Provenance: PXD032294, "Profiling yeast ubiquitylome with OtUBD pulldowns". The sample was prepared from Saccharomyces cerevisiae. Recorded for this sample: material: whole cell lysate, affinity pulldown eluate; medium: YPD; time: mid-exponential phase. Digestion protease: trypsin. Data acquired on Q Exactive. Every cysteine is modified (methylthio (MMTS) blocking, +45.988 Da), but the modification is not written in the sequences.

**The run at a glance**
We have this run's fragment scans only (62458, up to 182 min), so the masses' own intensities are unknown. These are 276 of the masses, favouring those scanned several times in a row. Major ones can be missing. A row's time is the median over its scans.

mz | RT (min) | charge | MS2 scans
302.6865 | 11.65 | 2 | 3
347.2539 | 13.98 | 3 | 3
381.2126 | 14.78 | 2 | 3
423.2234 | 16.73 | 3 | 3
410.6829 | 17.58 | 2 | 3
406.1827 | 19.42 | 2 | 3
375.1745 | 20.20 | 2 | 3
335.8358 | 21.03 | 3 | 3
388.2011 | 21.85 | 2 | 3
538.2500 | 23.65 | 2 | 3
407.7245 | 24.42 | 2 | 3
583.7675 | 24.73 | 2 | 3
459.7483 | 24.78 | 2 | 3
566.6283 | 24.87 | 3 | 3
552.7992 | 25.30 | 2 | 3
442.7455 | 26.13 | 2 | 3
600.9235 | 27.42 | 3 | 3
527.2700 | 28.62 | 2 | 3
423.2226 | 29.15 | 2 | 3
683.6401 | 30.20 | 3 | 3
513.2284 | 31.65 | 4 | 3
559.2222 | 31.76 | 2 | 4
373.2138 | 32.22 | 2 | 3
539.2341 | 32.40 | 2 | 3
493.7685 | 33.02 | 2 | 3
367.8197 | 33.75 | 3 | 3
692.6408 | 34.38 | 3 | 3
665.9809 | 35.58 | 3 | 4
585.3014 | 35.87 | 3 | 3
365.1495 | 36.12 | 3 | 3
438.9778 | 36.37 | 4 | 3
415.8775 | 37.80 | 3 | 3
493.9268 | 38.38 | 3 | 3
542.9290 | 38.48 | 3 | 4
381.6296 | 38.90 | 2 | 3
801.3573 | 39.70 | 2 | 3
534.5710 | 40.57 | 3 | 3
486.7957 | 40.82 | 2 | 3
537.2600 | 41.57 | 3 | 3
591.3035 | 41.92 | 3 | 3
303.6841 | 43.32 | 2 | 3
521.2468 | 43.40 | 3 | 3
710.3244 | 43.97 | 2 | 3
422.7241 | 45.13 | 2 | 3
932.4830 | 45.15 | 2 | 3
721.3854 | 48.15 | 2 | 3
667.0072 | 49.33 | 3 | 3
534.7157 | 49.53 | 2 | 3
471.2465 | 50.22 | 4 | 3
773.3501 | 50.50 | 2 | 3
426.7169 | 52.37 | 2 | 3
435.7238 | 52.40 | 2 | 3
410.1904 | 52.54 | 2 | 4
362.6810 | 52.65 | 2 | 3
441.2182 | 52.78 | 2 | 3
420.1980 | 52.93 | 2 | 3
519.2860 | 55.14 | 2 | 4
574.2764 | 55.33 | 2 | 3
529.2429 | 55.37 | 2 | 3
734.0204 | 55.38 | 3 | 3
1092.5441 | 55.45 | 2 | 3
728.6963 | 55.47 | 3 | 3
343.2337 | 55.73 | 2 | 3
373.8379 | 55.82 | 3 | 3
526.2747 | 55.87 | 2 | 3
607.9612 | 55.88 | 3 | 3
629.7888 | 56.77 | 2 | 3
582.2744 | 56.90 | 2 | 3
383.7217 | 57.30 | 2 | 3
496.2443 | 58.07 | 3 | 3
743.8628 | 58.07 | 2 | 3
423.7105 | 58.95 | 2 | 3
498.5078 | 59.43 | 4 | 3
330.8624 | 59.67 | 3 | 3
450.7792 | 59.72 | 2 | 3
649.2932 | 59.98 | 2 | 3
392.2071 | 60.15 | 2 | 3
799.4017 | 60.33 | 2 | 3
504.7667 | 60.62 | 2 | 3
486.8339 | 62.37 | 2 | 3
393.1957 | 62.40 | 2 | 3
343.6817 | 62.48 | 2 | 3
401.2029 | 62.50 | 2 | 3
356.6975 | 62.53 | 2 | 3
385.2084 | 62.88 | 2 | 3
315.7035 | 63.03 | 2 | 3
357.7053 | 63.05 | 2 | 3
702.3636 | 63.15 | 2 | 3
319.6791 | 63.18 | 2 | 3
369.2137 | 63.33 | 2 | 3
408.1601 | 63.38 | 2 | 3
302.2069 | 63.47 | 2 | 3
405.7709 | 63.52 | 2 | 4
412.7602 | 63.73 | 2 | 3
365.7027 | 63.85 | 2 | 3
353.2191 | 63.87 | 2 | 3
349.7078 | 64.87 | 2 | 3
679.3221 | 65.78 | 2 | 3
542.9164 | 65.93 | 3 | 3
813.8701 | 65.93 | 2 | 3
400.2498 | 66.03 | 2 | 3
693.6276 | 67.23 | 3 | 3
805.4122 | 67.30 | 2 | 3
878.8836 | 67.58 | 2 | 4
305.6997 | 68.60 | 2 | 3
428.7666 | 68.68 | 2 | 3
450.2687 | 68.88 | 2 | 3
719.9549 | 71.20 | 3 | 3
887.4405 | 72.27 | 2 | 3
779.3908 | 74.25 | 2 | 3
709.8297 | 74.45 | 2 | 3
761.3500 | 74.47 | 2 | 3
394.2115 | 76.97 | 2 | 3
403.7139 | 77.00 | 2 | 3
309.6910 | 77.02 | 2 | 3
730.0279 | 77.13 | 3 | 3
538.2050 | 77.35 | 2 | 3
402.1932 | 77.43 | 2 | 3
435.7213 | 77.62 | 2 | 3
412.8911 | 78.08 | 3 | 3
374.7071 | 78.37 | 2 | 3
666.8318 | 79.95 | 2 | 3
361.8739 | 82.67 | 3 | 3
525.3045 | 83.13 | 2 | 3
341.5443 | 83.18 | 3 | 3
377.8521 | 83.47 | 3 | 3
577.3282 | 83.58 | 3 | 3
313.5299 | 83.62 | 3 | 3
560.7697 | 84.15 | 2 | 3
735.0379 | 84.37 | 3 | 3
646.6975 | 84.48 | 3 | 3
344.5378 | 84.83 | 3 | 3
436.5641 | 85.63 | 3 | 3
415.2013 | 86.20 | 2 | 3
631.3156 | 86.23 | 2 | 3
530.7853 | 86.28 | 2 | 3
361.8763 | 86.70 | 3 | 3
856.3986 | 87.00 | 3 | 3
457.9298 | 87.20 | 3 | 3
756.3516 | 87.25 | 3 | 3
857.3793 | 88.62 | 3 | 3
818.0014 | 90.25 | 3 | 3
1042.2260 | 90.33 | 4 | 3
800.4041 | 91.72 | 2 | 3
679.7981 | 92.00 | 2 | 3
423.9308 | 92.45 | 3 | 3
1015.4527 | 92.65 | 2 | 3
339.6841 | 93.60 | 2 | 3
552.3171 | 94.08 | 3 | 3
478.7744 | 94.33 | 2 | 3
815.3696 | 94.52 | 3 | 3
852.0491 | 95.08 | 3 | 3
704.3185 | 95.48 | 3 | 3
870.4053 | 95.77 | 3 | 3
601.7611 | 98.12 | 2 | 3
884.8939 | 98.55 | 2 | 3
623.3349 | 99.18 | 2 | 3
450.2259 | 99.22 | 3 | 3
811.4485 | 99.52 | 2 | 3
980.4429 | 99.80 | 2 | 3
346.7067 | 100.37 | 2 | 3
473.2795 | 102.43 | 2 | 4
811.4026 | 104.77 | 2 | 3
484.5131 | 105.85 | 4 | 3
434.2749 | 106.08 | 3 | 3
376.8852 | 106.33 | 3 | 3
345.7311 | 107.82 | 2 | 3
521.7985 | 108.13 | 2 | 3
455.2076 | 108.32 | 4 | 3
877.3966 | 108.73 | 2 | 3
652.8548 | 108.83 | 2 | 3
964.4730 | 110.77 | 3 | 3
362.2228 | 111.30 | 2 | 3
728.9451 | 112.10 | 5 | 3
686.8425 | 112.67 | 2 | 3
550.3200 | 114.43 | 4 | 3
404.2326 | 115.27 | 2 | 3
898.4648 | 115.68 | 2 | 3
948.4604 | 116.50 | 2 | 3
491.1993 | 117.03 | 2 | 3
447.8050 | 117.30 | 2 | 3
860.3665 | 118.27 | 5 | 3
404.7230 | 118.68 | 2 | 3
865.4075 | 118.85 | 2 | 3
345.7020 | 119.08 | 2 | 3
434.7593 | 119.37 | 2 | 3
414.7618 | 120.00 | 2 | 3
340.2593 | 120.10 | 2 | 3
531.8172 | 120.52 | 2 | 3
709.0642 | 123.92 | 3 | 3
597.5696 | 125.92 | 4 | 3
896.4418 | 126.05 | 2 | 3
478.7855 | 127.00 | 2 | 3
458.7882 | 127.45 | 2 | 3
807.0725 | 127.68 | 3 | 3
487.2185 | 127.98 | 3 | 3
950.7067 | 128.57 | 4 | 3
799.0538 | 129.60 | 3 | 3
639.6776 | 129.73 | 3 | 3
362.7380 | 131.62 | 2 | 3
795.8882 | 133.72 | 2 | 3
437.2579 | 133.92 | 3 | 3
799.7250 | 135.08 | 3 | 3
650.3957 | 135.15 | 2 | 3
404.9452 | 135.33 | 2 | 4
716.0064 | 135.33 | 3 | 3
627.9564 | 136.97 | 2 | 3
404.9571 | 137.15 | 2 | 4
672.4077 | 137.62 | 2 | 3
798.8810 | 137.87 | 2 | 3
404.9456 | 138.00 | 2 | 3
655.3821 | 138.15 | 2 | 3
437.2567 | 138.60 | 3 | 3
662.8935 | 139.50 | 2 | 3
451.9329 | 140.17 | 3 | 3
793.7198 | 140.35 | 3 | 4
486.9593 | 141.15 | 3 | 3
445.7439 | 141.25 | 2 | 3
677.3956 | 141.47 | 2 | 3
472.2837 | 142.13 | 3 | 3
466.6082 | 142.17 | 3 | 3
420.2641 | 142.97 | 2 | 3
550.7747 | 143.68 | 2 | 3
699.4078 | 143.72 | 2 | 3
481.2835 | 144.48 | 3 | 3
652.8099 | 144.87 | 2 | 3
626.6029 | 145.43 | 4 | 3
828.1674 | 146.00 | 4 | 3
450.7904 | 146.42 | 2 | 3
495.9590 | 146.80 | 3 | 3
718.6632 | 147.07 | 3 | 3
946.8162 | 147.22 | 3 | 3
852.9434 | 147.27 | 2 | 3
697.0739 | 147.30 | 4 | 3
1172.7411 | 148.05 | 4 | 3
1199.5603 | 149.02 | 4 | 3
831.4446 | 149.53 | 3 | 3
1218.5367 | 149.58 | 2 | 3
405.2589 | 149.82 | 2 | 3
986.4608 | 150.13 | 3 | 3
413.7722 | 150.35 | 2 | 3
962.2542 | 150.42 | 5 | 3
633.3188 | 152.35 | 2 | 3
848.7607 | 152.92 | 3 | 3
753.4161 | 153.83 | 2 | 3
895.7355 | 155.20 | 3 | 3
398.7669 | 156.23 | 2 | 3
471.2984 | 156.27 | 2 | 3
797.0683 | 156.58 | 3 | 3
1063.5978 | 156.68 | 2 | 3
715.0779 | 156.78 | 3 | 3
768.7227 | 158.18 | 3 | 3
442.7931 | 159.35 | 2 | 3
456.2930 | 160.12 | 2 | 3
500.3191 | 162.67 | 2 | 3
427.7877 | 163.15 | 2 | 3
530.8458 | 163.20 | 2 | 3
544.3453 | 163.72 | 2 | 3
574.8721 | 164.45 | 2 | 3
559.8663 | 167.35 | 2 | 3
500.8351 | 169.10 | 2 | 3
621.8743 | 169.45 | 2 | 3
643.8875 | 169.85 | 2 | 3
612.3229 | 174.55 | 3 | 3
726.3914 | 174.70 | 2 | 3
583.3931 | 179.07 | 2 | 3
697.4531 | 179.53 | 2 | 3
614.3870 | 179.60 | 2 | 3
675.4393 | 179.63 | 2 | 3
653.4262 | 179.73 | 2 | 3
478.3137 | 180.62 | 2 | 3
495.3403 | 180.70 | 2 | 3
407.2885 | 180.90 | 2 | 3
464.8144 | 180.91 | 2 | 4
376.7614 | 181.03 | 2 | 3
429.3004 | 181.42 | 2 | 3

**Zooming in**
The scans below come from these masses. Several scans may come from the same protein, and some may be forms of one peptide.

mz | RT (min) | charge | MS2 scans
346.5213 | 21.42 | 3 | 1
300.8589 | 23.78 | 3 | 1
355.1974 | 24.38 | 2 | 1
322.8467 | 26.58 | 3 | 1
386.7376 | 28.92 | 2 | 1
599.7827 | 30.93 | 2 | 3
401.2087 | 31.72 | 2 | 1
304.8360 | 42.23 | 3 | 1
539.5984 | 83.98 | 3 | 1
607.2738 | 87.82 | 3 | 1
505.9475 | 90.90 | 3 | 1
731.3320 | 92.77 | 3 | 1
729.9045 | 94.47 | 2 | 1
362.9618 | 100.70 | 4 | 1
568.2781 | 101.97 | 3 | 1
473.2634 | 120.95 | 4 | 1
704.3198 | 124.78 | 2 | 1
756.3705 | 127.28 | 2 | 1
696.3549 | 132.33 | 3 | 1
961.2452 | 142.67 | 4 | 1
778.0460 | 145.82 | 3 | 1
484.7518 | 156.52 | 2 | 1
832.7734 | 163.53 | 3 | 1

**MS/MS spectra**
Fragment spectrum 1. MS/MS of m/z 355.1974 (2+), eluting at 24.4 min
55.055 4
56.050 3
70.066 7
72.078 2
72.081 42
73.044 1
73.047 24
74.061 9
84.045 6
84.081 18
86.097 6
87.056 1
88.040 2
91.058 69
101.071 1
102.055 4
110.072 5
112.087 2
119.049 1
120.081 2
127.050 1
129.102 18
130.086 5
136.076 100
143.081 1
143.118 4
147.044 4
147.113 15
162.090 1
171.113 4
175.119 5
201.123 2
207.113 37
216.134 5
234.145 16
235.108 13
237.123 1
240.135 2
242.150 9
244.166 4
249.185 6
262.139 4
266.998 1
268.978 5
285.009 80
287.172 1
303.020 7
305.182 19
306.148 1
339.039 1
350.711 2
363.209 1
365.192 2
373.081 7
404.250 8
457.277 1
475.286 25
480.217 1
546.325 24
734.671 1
Interpretation: YAAVASK (confidence 99%)
Annotation:
72.081  imm. V
84.081  imm. K-NH3
129.102  y(1)-H2O
130.086  y(1)-NH3
136.076  imm. Y
143.081  int AA
143.118  int AV-CO
147.113  y(1)
171.113  int AV
207.113  a(2)
216.134  y(2)-H2O
234.145  y(2)
235.108  b(2)
242.150  int AAV
287.172  y(3)-H2O
305.182  y(3)
306.148  b(3)
404.250  y(4)
457.277  y(5)-H2O
475.286  y(5)
546.325  y(6)

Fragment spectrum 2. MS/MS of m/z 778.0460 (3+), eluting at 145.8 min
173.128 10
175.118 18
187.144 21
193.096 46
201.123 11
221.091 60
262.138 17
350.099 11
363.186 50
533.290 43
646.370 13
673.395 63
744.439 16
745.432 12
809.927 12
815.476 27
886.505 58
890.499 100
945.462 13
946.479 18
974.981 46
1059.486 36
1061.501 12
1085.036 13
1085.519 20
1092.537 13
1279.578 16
Interpretation: YGYGSWTQIRDDPFLGITDK (confidence 99%)
Annotation:
193.096  a(2)
221.091  b(2)
262.138  y(2)
363.186  y(3)
533.290  y(5)
646.370  y(6)
809.927  y(14)(2+)
890.499  y(8)
946.479  y(16)(2+)
974.981  y(17)(2+)
1085.036  y(19)(2+)

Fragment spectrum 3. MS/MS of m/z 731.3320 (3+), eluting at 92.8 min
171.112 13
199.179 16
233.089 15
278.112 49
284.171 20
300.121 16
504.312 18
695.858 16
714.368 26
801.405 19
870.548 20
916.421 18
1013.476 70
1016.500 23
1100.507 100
Interpretation: YNNSNQGNSISPDSPWFHK (confidence 90%)
Annotation:
278.112  b(2)
284.171  y(2)
714.368  y(5)
801.405  y(6)
916.421  y(7)
1013.476  y(8)
1100.507  y(9)

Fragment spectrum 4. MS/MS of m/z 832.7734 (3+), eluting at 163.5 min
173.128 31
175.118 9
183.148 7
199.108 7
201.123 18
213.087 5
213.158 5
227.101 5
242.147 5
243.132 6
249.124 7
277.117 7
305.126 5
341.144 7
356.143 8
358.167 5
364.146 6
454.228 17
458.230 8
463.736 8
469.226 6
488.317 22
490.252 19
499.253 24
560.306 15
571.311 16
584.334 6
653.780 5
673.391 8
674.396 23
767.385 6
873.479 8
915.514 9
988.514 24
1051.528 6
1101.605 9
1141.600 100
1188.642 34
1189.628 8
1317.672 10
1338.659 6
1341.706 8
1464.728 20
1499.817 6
Interpretation: QQTILNNNAASSLPEELLNALDK (confidence 90%)
Annotation:
341.144  b(3)-NH3
356.143  int PEE
358.167  b(3)
454.228  b(4)-NH3
469.226  int LPEE
560.306  y(5)
571.311  y(10)(2+)
584.334  b(5)
673.391  y(6)
915.514  y(8)
1051.528  b(10)-NH3
1141.600  y(10)
1338.659  b(13)-NH3
1341.706  y(12)
1499.817  y(14)

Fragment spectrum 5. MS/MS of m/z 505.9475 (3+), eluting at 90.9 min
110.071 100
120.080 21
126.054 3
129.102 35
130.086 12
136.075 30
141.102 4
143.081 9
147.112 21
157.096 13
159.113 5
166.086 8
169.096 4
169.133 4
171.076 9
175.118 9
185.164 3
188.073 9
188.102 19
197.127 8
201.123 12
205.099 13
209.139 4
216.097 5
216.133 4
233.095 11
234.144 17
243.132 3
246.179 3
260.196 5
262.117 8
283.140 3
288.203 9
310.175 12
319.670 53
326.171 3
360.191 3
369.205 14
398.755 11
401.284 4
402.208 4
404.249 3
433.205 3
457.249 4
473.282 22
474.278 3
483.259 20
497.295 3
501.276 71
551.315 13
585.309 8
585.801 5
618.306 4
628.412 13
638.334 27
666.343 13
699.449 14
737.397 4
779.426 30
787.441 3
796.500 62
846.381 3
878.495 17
Interpretation: RGSTVHVIDFGLSK (confidence 99%)
Annotation:
110.071  imm. H
120.080  imm. F
129.102  y(1)-H2O
130.086  y(1)-NH3
147.112  y(1)
201.123  int TV
216.133  y(2)-H2O
234.144  y(2)
319.670  b(6)(2+)
369.205  b(7)(2+)
402.208  b(4)
404.249  y(4)
433.205  int IDFG
473.282  a(5)
483.259  b(9)(2+)
501.276  b(5)
551.315  y(5)
585.309  b(11)(2+)
638.334  b(6)
666.343  y(6)
737.397  b(7)
779.426  y(7)
878.495  y(8)
Likely interfering peptide: NTPANILLR, charge 2, m/z 506.30; its peaks: y(1) 175.118, b(2) 216.097, y(2) 288.203, y(3) 401.284, y(5) 628.412, y(6) 699.449, y(7) 796.500

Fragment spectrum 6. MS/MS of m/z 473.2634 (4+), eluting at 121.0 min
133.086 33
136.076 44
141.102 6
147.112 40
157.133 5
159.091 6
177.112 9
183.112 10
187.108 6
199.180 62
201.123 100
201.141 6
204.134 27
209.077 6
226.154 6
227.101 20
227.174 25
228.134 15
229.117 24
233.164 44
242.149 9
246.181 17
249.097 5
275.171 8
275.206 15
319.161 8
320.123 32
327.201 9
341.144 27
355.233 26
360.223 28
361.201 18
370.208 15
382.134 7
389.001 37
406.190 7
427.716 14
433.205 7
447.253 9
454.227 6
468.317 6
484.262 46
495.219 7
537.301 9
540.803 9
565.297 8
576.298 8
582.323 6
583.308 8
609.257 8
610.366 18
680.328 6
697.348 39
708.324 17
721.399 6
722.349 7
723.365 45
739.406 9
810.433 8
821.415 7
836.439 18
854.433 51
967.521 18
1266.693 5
Interpretation: DLKPENLLLDEHLNVK (confidence 99%)
Annotation:
147.112  y(1)
199.180  int LL-CO
201.123  a(2)
226.154  int KP
227.101  int PE
227.174  int LL
228.134  int NL
229.117  b(2)
246.181  y(2)
327.201  int LNV
341.144  int PEN
360.223  y(3)
361.201  y(6)-H2O(2+)
370.208  y(6)(2+)
382.134  int DEH
427.716  y(7)(2+)
454.227  int PENL
484.262  y(8)(2+)
495.219  int LDEH
540.803  y(9)(2+)
565.297  b(5)-H2O
583.308  b(5)
610.366  y(5)
680.328  b(6)-NH3
697.348  b(6)
721.399  y(6)-H2O
739.406  y(6)
810.433  b(7)
854.433  y(7)
967.521  y(8)

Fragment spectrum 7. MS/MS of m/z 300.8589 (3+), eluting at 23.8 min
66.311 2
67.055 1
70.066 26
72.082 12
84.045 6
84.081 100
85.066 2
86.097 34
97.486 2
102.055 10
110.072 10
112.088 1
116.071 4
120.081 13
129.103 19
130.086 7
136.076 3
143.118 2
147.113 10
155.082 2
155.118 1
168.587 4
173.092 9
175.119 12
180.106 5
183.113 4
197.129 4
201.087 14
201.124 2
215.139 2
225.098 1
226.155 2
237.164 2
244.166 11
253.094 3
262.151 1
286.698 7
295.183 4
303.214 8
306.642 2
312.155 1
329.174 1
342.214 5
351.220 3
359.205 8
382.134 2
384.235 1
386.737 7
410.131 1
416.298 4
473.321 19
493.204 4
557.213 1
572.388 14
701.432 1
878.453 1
Interpretation: KAEVGLKR (confidence 99%)
Annotation:
72.082  imm. V
84.045  imm. E-H2O
84.081  imm. K-NH3
86.097  imm. L/I
102.055  imm. E
112.088  imm. R-NH3
175.119  y(1)
183.113  b(2)-NH3
237.164  y(4)(2+)
286.698  y(5)(2+)
295.183  parent-NH3(3+)
303.214  y(2)
312.155  b(3)-NH3
342.214  y(6)-H2O(2+)
351.220  y(6)(2+)
386.737  y(7)(2+)
416.298  y(3)
473.321  y(4)
572.388  y(5)
701.432  y(6)

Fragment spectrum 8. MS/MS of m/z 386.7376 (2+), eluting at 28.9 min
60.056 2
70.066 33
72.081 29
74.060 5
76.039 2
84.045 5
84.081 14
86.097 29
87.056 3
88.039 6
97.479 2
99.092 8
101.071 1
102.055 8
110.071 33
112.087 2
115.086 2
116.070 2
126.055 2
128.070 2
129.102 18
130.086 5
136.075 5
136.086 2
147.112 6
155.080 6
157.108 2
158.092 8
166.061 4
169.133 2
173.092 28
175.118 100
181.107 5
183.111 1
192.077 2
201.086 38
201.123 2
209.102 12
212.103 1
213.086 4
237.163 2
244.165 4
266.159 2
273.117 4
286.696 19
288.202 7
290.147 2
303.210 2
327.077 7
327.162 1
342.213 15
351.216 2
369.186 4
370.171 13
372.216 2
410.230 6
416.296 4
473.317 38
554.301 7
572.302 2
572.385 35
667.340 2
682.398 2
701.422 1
Against scan 7, this peptide measures about 128.09 Da lighter. Shared peaks include that scan's y(2), y(3), y(4), y(4)(2+), y(5), y(5)(2+), y(6) and y(6)(2+).
Interpretation: AEVGLKR (confidence 99%)
Annotation:
72.081  imm. V
84.045  imm. E-H2O
84.081  imm. K-NH3
86.097  imm. L/I
102.055  imm. E
112.087  imm. R-NH3
157.108  y(1)-H2O
158.092  y(1)-NH3
173.092  a(2)
175.118  y(1)
201.086  b(2)
237.163  y(4)(2+)
286.696  y(5)(2+)
303.210  y(2)
342.213  y(6)-H2O(2+)
351.216  y(6)(2+)
416.296  y(3)
473.317  y(4)
572.385  y(5)
701.422  y(6)

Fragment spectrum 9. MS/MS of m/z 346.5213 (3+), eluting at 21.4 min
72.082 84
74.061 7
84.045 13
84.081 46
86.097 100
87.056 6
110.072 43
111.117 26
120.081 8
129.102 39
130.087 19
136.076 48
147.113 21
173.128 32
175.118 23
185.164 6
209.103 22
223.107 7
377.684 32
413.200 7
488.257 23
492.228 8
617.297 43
Interpretation: VLAHEAQNR (confidence 95%)
Annotation:
72.082  imm. V
84.045  imm. E-H2O
86.097  imm. L/I
87.056  imm. N
110.072  imm. H
175.118  y(1)
185.164  a(2)
209.103  int AH
377.684  y(6)(2+)
413.200  y(7)(2+)
488.257  y(4)
617.297  y(5)

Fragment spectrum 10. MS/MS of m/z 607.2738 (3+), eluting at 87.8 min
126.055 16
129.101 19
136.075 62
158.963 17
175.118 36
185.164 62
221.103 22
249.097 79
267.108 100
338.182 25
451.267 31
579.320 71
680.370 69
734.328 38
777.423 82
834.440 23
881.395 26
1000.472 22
Interpretation: not identified

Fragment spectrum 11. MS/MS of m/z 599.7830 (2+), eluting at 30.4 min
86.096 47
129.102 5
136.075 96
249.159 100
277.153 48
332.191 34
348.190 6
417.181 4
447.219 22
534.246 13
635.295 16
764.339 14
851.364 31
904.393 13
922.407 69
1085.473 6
Interpretation: LFSSSCGPINK (confidence 90%)
Annotation:
86.096  imm. L/I
129.102  y(1)-H2O
348.190  b(3)
417.181  y(8)-H2O(2+)
534.246  y(10)-H2O(2+)
764.339  y(7)
851.364  y(8)
1085.473  y(10)

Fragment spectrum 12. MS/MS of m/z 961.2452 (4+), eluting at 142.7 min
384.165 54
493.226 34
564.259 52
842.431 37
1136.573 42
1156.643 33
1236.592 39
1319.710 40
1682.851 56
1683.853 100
Interpretation: WSQIAVHAVHSASVNSVQWAPHEYGPLLLVASSDGK as its M+1 isotope (confidence 55%); or anything else (confidence 45%)
Annotation:
384.165  b(3)-H2O
493.226  y(5)
564.259  y(6)
1156.643  y(12)
1319.710  y(13)
1682.851  y(16)
1683.853  y(16)+i

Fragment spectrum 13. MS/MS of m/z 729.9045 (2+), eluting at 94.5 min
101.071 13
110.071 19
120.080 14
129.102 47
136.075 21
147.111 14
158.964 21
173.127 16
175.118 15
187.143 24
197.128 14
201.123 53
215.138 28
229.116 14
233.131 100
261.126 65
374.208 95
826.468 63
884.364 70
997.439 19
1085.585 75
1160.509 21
Interpretation: M[Oxidation]LITGTPLQNNIK (confidence 90%)
Annotation:
101.071  imm. Q
129.102  y(1)-H2O
147.111  y(1)
187.143  int IT-CO
197.128  b(2)-CH4SO
215.138  int IT
233.131  a(2)
261.126  b(2)
374.208  b(3)
826.468  y(7)
1085.585  y(10)

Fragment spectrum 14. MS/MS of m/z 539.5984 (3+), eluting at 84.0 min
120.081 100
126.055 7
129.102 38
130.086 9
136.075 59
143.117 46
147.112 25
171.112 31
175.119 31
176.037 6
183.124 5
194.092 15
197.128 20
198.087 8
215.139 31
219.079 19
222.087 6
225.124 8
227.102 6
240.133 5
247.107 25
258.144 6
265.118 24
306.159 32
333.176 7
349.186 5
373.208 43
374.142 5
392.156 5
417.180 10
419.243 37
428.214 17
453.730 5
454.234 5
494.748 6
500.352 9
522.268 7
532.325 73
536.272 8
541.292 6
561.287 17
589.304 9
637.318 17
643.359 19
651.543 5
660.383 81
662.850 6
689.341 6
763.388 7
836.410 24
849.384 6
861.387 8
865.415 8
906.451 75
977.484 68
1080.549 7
Interpretation: EYFPSKDITYPEK (confidence 99%)
Annotation:
120.081  imm. F
129.102  y(1)-H2O
130.086  y(1)-NH3
136.075  imm. Y
147.112  y(1)
258.144  y(2)-H2O
265.118  a(2)
373.208  y(3)
428.214  int PSKD
536.272  y(4)
589.304  y(10)(2+)
637.318  y(5)
662.850  y(11)(2+)
849.384  b(7)-H2O
865.415  y(7)
1080.549  y(9)

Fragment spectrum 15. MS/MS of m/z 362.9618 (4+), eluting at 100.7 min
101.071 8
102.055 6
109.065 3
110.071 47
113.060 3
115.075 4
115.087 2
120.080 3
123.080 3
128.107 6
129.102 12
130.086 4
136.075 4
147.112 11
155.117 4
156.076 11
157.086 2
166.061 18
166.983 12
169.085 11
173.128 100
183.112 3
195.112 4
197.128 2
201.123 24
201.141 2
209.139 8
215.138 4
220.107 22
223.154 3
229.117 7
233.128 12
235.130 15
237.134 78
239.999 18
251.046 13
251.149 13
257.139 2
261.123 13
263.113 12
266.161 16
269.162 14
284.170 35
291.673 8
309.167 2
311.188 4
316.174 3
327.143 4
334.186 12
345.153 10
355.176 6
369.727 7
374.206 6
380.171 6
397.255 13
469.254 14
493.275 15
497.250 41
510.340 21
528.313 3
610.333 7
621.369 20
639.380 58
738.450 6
Interpretation: VHPYITVELLHK (confidence 99%)
Annotation:
102.055  imm. E
110.071  imm. H
129.102  y(1)-H2O
130.086  y(1)-NH3
136.075  imm. Y
147.112  y(1)
173.128  int TV-CO
183.112  int TV-H2O
197.128  int IT-H2O
201.123  int TV
209.139  a(2)
215.138  int IT
223.154  int LH-CO
229.117  int VE
233.128  int PY-CO
237.134  b(2)
251.149  int LH
261.123  int PY
266.161  y(2)-H2O
284.170  y(2)
311.188  y(5)-H2O(2+)
316.174  b(3)-H2O
334.186  b(3)
369.727  y(6)(2+)
374.206  int PYI
397.255  y(3)
469.254  a(4)
493.275  int ELLH
497.250  b(4)
510.340  y(4)
610.333  b(5)
621.369  y(5)-H2O
639.380  y(5)
738.450  y(6)

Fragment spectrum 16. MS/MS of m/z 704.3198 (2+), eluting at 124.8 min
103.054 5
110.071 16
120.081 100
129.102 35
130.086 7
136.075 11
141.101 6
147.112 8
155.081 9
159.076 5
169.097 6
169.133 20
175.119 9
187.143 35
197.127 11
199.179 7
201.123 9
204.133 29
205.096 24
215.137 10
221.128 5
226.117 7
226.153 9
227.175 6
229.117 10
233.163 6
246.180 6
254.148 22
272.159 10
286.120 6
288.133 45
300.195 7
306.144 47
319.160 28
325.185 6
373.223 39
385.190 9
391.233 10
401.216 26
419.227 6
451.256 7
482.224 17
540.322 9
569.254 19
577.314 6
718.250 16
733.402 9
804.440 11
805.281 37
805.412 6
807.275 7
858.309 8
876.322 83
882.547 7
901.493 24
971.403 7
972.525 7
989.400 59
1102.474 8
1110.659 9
Interpretation: FGTILASCSYDGK (confidence 99%)
Annotation:
120.081  imm. F
129.102  y(1)-H2O
130.086  y(1)-NH3
136.075  imm. Y
147.112  y(1)
159.076  int GT
187.143  int TI-CO
197.127  int TI-H2O
199.179  int IL-CO
204.133  y(2)
205.096  b(2)
215.137  int TI
227.175  int IL
254.148  int GTI-H2O
272.159  int GTI
288.133  b(3)-H2O
306.144  b(3)
319.160  y(3)
391.233  a(4)
401.216  b(4)-H2O
419.227  b(4)
482.224  y(4)
569.254  y(5)
718.250  y(6)
805.281  y(7)
858.309  y(8)-H2O
876.322  y(8)
989.400  y(9)
1102.474  y(10)

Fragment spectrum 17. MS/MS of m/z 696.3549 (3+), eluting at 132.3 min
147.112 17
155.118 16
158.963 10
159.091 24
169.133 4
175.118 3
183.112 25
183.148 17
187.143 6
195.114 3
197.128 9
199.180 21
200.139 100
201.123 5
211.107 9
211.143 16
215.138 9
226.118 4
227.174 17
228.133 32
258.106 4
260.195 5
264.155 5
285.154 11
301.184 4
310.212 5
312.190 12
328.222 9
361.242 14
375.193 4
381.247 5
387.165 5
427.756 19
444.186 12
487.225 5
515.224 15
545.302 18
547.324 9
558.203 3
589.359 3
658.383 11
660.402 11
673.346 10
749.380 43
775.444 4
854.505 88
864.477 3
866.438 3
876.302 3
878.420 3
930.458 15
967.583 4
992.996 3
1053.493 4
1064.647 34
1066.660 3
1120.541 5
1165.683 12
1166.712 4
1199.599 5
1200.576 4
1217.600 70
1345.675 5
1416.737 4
Interpretation: NLGAEWAKPSEEDLWTIK (confidence 99%)
Annotation:
147.112  y(1)
159.091  imm. W
187.143  int TI-CO
197.128  int TI-H2O
200.139  a(2)
211.107  b(2)-NH3
215.138  int TI
228.133  b(2)
258.106  int GAE
260.195  y(2)
285.154  b(3)
361.242  y(3)
387.165  int AEW
444.186  int GAEW
547.324  y(4)
558.203  int PSEED
660.402  y(5)
673.346  y(11)(2+)
775.444  y(6)
866.438  y(14)(2+)
930.458  y(16)(2+)
1120.541  y(9)
1199.599  y(10)-H2O
1200.576  y(10)-NH3
1217.600  y(10)
1345.675  y(11)
1416.737  y(12)

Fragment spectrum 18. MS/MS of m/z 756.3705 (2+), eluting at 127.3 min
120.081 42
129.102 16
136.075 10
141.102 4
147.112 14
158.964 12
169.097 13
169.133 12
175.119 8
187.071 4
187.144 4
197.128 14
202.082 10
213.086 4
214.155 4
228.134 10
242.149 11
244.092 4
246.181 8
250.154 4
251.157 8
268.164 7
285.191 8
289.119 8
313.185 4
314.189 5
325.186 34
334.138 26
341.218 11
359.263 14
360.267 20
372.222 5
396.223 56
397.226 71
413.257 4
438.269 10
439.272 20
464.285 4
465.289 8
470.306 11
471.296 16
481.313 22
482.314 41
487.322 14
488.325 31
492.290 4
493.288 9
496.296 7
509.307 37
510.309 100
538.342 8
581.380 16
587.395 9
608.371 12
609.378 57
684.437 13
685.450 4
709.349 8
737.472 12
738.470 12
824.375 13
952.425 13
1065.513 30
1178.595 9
Interpretation: DAFILQDEELYR (confidence 99%)
Annotation:
120.081  imm. F
136.075  imm. Y
175.119  y(1)
187.071  b(2)
334.138  b(3)
709.349  y(5)
824.375  y(6)
952.425  y(7)
1065.513  y(8)
1178.595  y(9)

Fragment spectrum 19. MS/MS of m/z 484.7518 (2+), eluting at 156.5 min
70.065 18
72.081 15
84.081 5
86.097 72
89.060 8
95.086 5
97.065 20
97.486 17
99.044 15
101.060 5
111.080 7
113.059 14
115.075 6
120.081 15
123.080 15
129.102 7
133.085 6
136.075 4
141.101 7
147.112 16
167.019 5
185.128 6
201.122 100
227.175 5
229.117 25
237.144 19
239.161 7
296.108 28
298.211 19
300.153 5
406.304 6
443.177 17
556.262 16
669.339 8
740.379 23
Interpretation: DLALLFCK (confidence 99%)
Annotation:
84.081  imm. K-NH3
86.097  imm. L/I
120.081  imm. F
129.102  y(1)-H2O
147.112  y(1)
185.128  int LA
201.122  a(2)
227.175  int LL
229.117  b(2)
296.108  y(2)
298.211  int LAL
300.153  b(3)
443.177  y(3)
556.262  y(4)
669.339  y(5)
740.379  y(6)

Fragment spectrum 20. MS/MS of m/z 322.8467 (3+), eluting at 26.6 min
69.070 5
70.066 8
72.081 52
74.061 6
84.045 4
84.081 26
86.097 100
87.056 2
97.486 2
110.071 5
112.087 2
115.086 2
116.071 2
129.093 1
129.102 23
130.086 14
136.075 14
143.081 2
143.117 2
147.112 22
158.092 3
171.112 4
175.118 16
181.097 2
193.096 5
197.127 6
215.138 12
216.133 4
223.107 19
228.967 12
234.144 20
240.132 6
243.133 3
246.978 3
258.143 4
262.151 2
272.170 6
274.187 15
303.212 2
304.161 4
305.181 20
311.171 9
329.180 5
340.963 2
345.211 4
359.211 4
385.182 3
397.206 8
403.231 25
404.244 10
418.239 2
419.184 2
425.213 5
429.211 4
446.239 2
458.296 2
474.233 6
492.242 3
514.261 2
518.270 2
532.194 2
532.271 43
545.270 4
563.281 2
Relative to scan 1, this peptide measures about 257.14 Da heavier. Recurring here: that scan's y(1), y(2), y(3) and y(4). Shifted by that mass: that scan's b(2) to 492.242 (b(4) here), b(3) to 563.281 (b(5) here).
Interpretation: EKYAAVASK (confidence 95%)
Annotation:
72.081  imm. V
74.061  y(1)(2+)
84.045  imm. E-H2O
84.081  imm. K-NH3
129.102  y(1)-H2O
130.086  y(1)-NH3
136.075  imm. Y
147.112  y(1)
216.133  y(2)-H2O
234.144  y(2)
240.132  b(2)-H2O
258.143  b(2)
305.181  y(3)
329.180  int AVAS
404.244  y(4)
474.233  b(4)-H2O
492.242  b(4)
545.270  b(5)-H2O
563.281  b(5)

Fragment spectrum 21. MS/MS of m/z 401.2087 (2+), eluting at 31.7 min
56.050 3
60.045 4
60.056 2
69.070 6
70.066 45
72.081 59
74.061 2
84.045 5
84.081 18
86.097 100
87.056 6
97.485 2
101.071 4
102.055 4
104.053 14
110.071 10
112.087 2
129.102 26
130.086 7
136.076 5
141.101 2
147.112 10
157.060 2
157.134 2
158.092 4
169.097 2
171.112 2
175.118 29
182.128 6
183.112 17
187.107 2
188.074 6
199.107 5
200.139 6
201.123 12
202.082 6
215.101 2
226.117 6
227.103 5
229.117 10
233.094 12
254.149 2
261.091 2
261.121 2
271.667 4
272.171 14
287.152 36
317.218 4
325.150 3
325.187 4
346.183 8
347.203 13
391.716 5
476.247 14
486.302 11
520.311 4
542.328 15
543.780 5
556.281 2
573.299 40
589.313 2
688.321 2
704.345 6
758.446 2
Interpretation: LDPETAR (confidence 98%)
Annotation:
70.066  imm. P
74.061  imm. T
84.045  imm. E-H2O
86.097  imm. L/I
102.055  imm. E
112.087  imm. R-NH3
158.092  y(1)-NH3
175.118  y(1)
199.107  int PE-CO
201.123  a(2)
227.103  int PE
229.117  b(2)
287.152  y(5)(2+)
347.203  y(3)
476.247  y(4)
573.299  y(5)
688.321  y(6)

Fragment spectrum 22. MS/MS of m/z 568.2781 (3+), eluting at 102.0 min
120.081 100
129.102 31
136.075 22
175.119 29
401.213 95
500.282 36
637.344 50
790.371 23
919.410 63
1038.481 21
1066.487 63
Interpretation: RLDEFEEFHVPER (confidence 99%)
Annotation:
120.081  imm. F
175.119  y(1)
401.213  y(3)
500.282  y(4)
637.344  y(5)
790.371  b(6)
919.410  b(7)
1038.481  a(8)
1066.487  b(8)

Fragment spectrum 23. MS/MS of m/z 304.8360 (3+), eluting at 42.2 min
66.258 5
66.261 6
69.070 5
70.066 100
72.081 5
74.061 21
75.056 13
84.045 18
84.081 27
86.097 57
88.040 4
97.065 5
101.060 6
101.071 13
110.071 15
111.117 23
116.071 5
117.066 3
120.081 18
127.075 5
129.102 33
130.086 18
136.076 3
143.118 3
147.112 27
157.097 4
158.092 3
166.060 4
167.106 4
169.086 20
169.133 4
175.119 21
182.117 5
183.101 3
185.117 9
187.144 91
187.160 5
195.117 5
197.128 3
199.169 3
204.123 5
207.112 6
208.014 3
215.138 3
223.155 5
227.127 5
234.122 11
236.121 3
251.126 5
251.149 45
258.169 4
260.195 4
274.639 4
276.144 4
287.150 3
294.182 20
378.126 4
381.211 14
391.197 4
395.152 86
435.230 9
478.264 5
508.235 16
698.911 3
Interpretation: LHPSPSFK (confidence 98%)
Annotation:
70.066  imm. P
74.061  y(1)(2+)
84.081  imm. K-NH3
86.097  imm. L/I
110.071  imm. H
120.081  imm. F
129.102  y(1)-H2O
130.086  y(1)-NH3
147.112  y(1)
223.155  a(2)
251.149  b(2)
274.639  y(5)-NH3(2+)
294.182  y(2)
381.211  y(3)
391.197  y(7)-H2O(2+)
435.230  b(4)
478.264  y(4)

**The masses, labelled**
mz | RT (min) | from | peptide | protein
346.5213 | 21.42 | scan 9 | VLAHEAQNR | RGD1
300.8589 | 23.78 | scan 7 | KAEVGLKR | SSB2 (or a close relative)
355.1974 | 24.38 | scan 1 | YAAVASK | SOP4
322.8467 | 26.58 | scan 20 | EKYAAVASK | SOP4
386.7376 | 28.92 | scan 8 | AEVGLKR | SSB2 (or a close relative)
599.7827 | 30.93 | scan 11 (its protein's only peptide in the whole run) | LFSSSCGPINK | NOP12 (rests on one peptide)
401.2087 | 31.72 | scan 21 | LDPETAR | SOP4
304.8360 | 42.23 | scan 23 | LHPSPSFK | RAM2
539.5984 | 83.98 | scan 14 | EYFPSKDITYPEK | SOP4
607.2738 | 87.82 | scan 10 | unknown | -
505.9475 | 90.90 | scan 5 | RGSTVHVIDFGLSK | HRR25
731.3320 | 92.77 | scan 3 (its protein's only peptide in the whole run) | YNNSNQGNSISPDSPWFHK | YBR238C (rests on one peptide)
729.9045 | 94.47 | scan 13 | M[Oxidation]LITGTPLQNNIK | CHD1
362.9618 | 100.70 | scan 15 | VHPYITVELLHK | SOP4
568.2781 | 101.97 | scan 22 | RLDEFEEFHVPER | CHD1
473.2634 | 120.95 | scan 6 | DLKPENLLLDEHLNVK | SNF1
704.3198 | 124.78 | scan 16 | FGTILASCSYDGK | SEC13
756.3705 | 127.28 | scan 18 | DAFILQDEELYR | PTC4
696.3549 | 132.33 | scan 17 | NLGAEWAKPSEEDLWTIK | SNF1
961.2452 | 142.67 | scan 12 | WSQIAVHAVHSASVNSVQWAPHEYGPLLLVASSDGK as its M+1 isotope (uncertain) | SEC13, if the peptide is right
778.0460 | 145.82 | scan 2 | YGYGSWTQIRDDPFLGITDK | CHD1
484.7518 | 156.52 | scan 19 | DLALLFCK | ATF2
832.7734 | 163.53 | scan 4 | QQTILNNNAASSLPEELLNALDK | HRR25

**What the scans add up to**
- Scans 1, 14, 15, 20 and 21: 5 peptides of Protein SOP4 (SOP4, P39543). These scans cover residues 130-142, 148-159, 208-214 and 226-234 of its 234 residues.
- Scans 2, 13 and 22: 3 peptides of Chromo domain-containing protein 1 (CHD1, P32657). These scans cover residues 277-289, 538-550 and 1190-1209 of its 1468 residues.
- Scans 4 and 5: 2 peptides of Casein kinase I homolog HRR25 (HRR25, P29295). These scans cover residues 141-154 and 366-388 of its 494 residues.
- Scans 6 and 17: 2 peptides of Carbon catabolite-derepressing protein kinase (SNF1, P06782). These scans cover residues 177-192 and 528-545 of its 633 residues.
- Scans 7 and 8: 2 peptides of Ribosome-associated molecular chaperone SSB2 (SSB2, P40150). These scans cover residues 597-604 of its 613 residues. Each could also come from a close relative.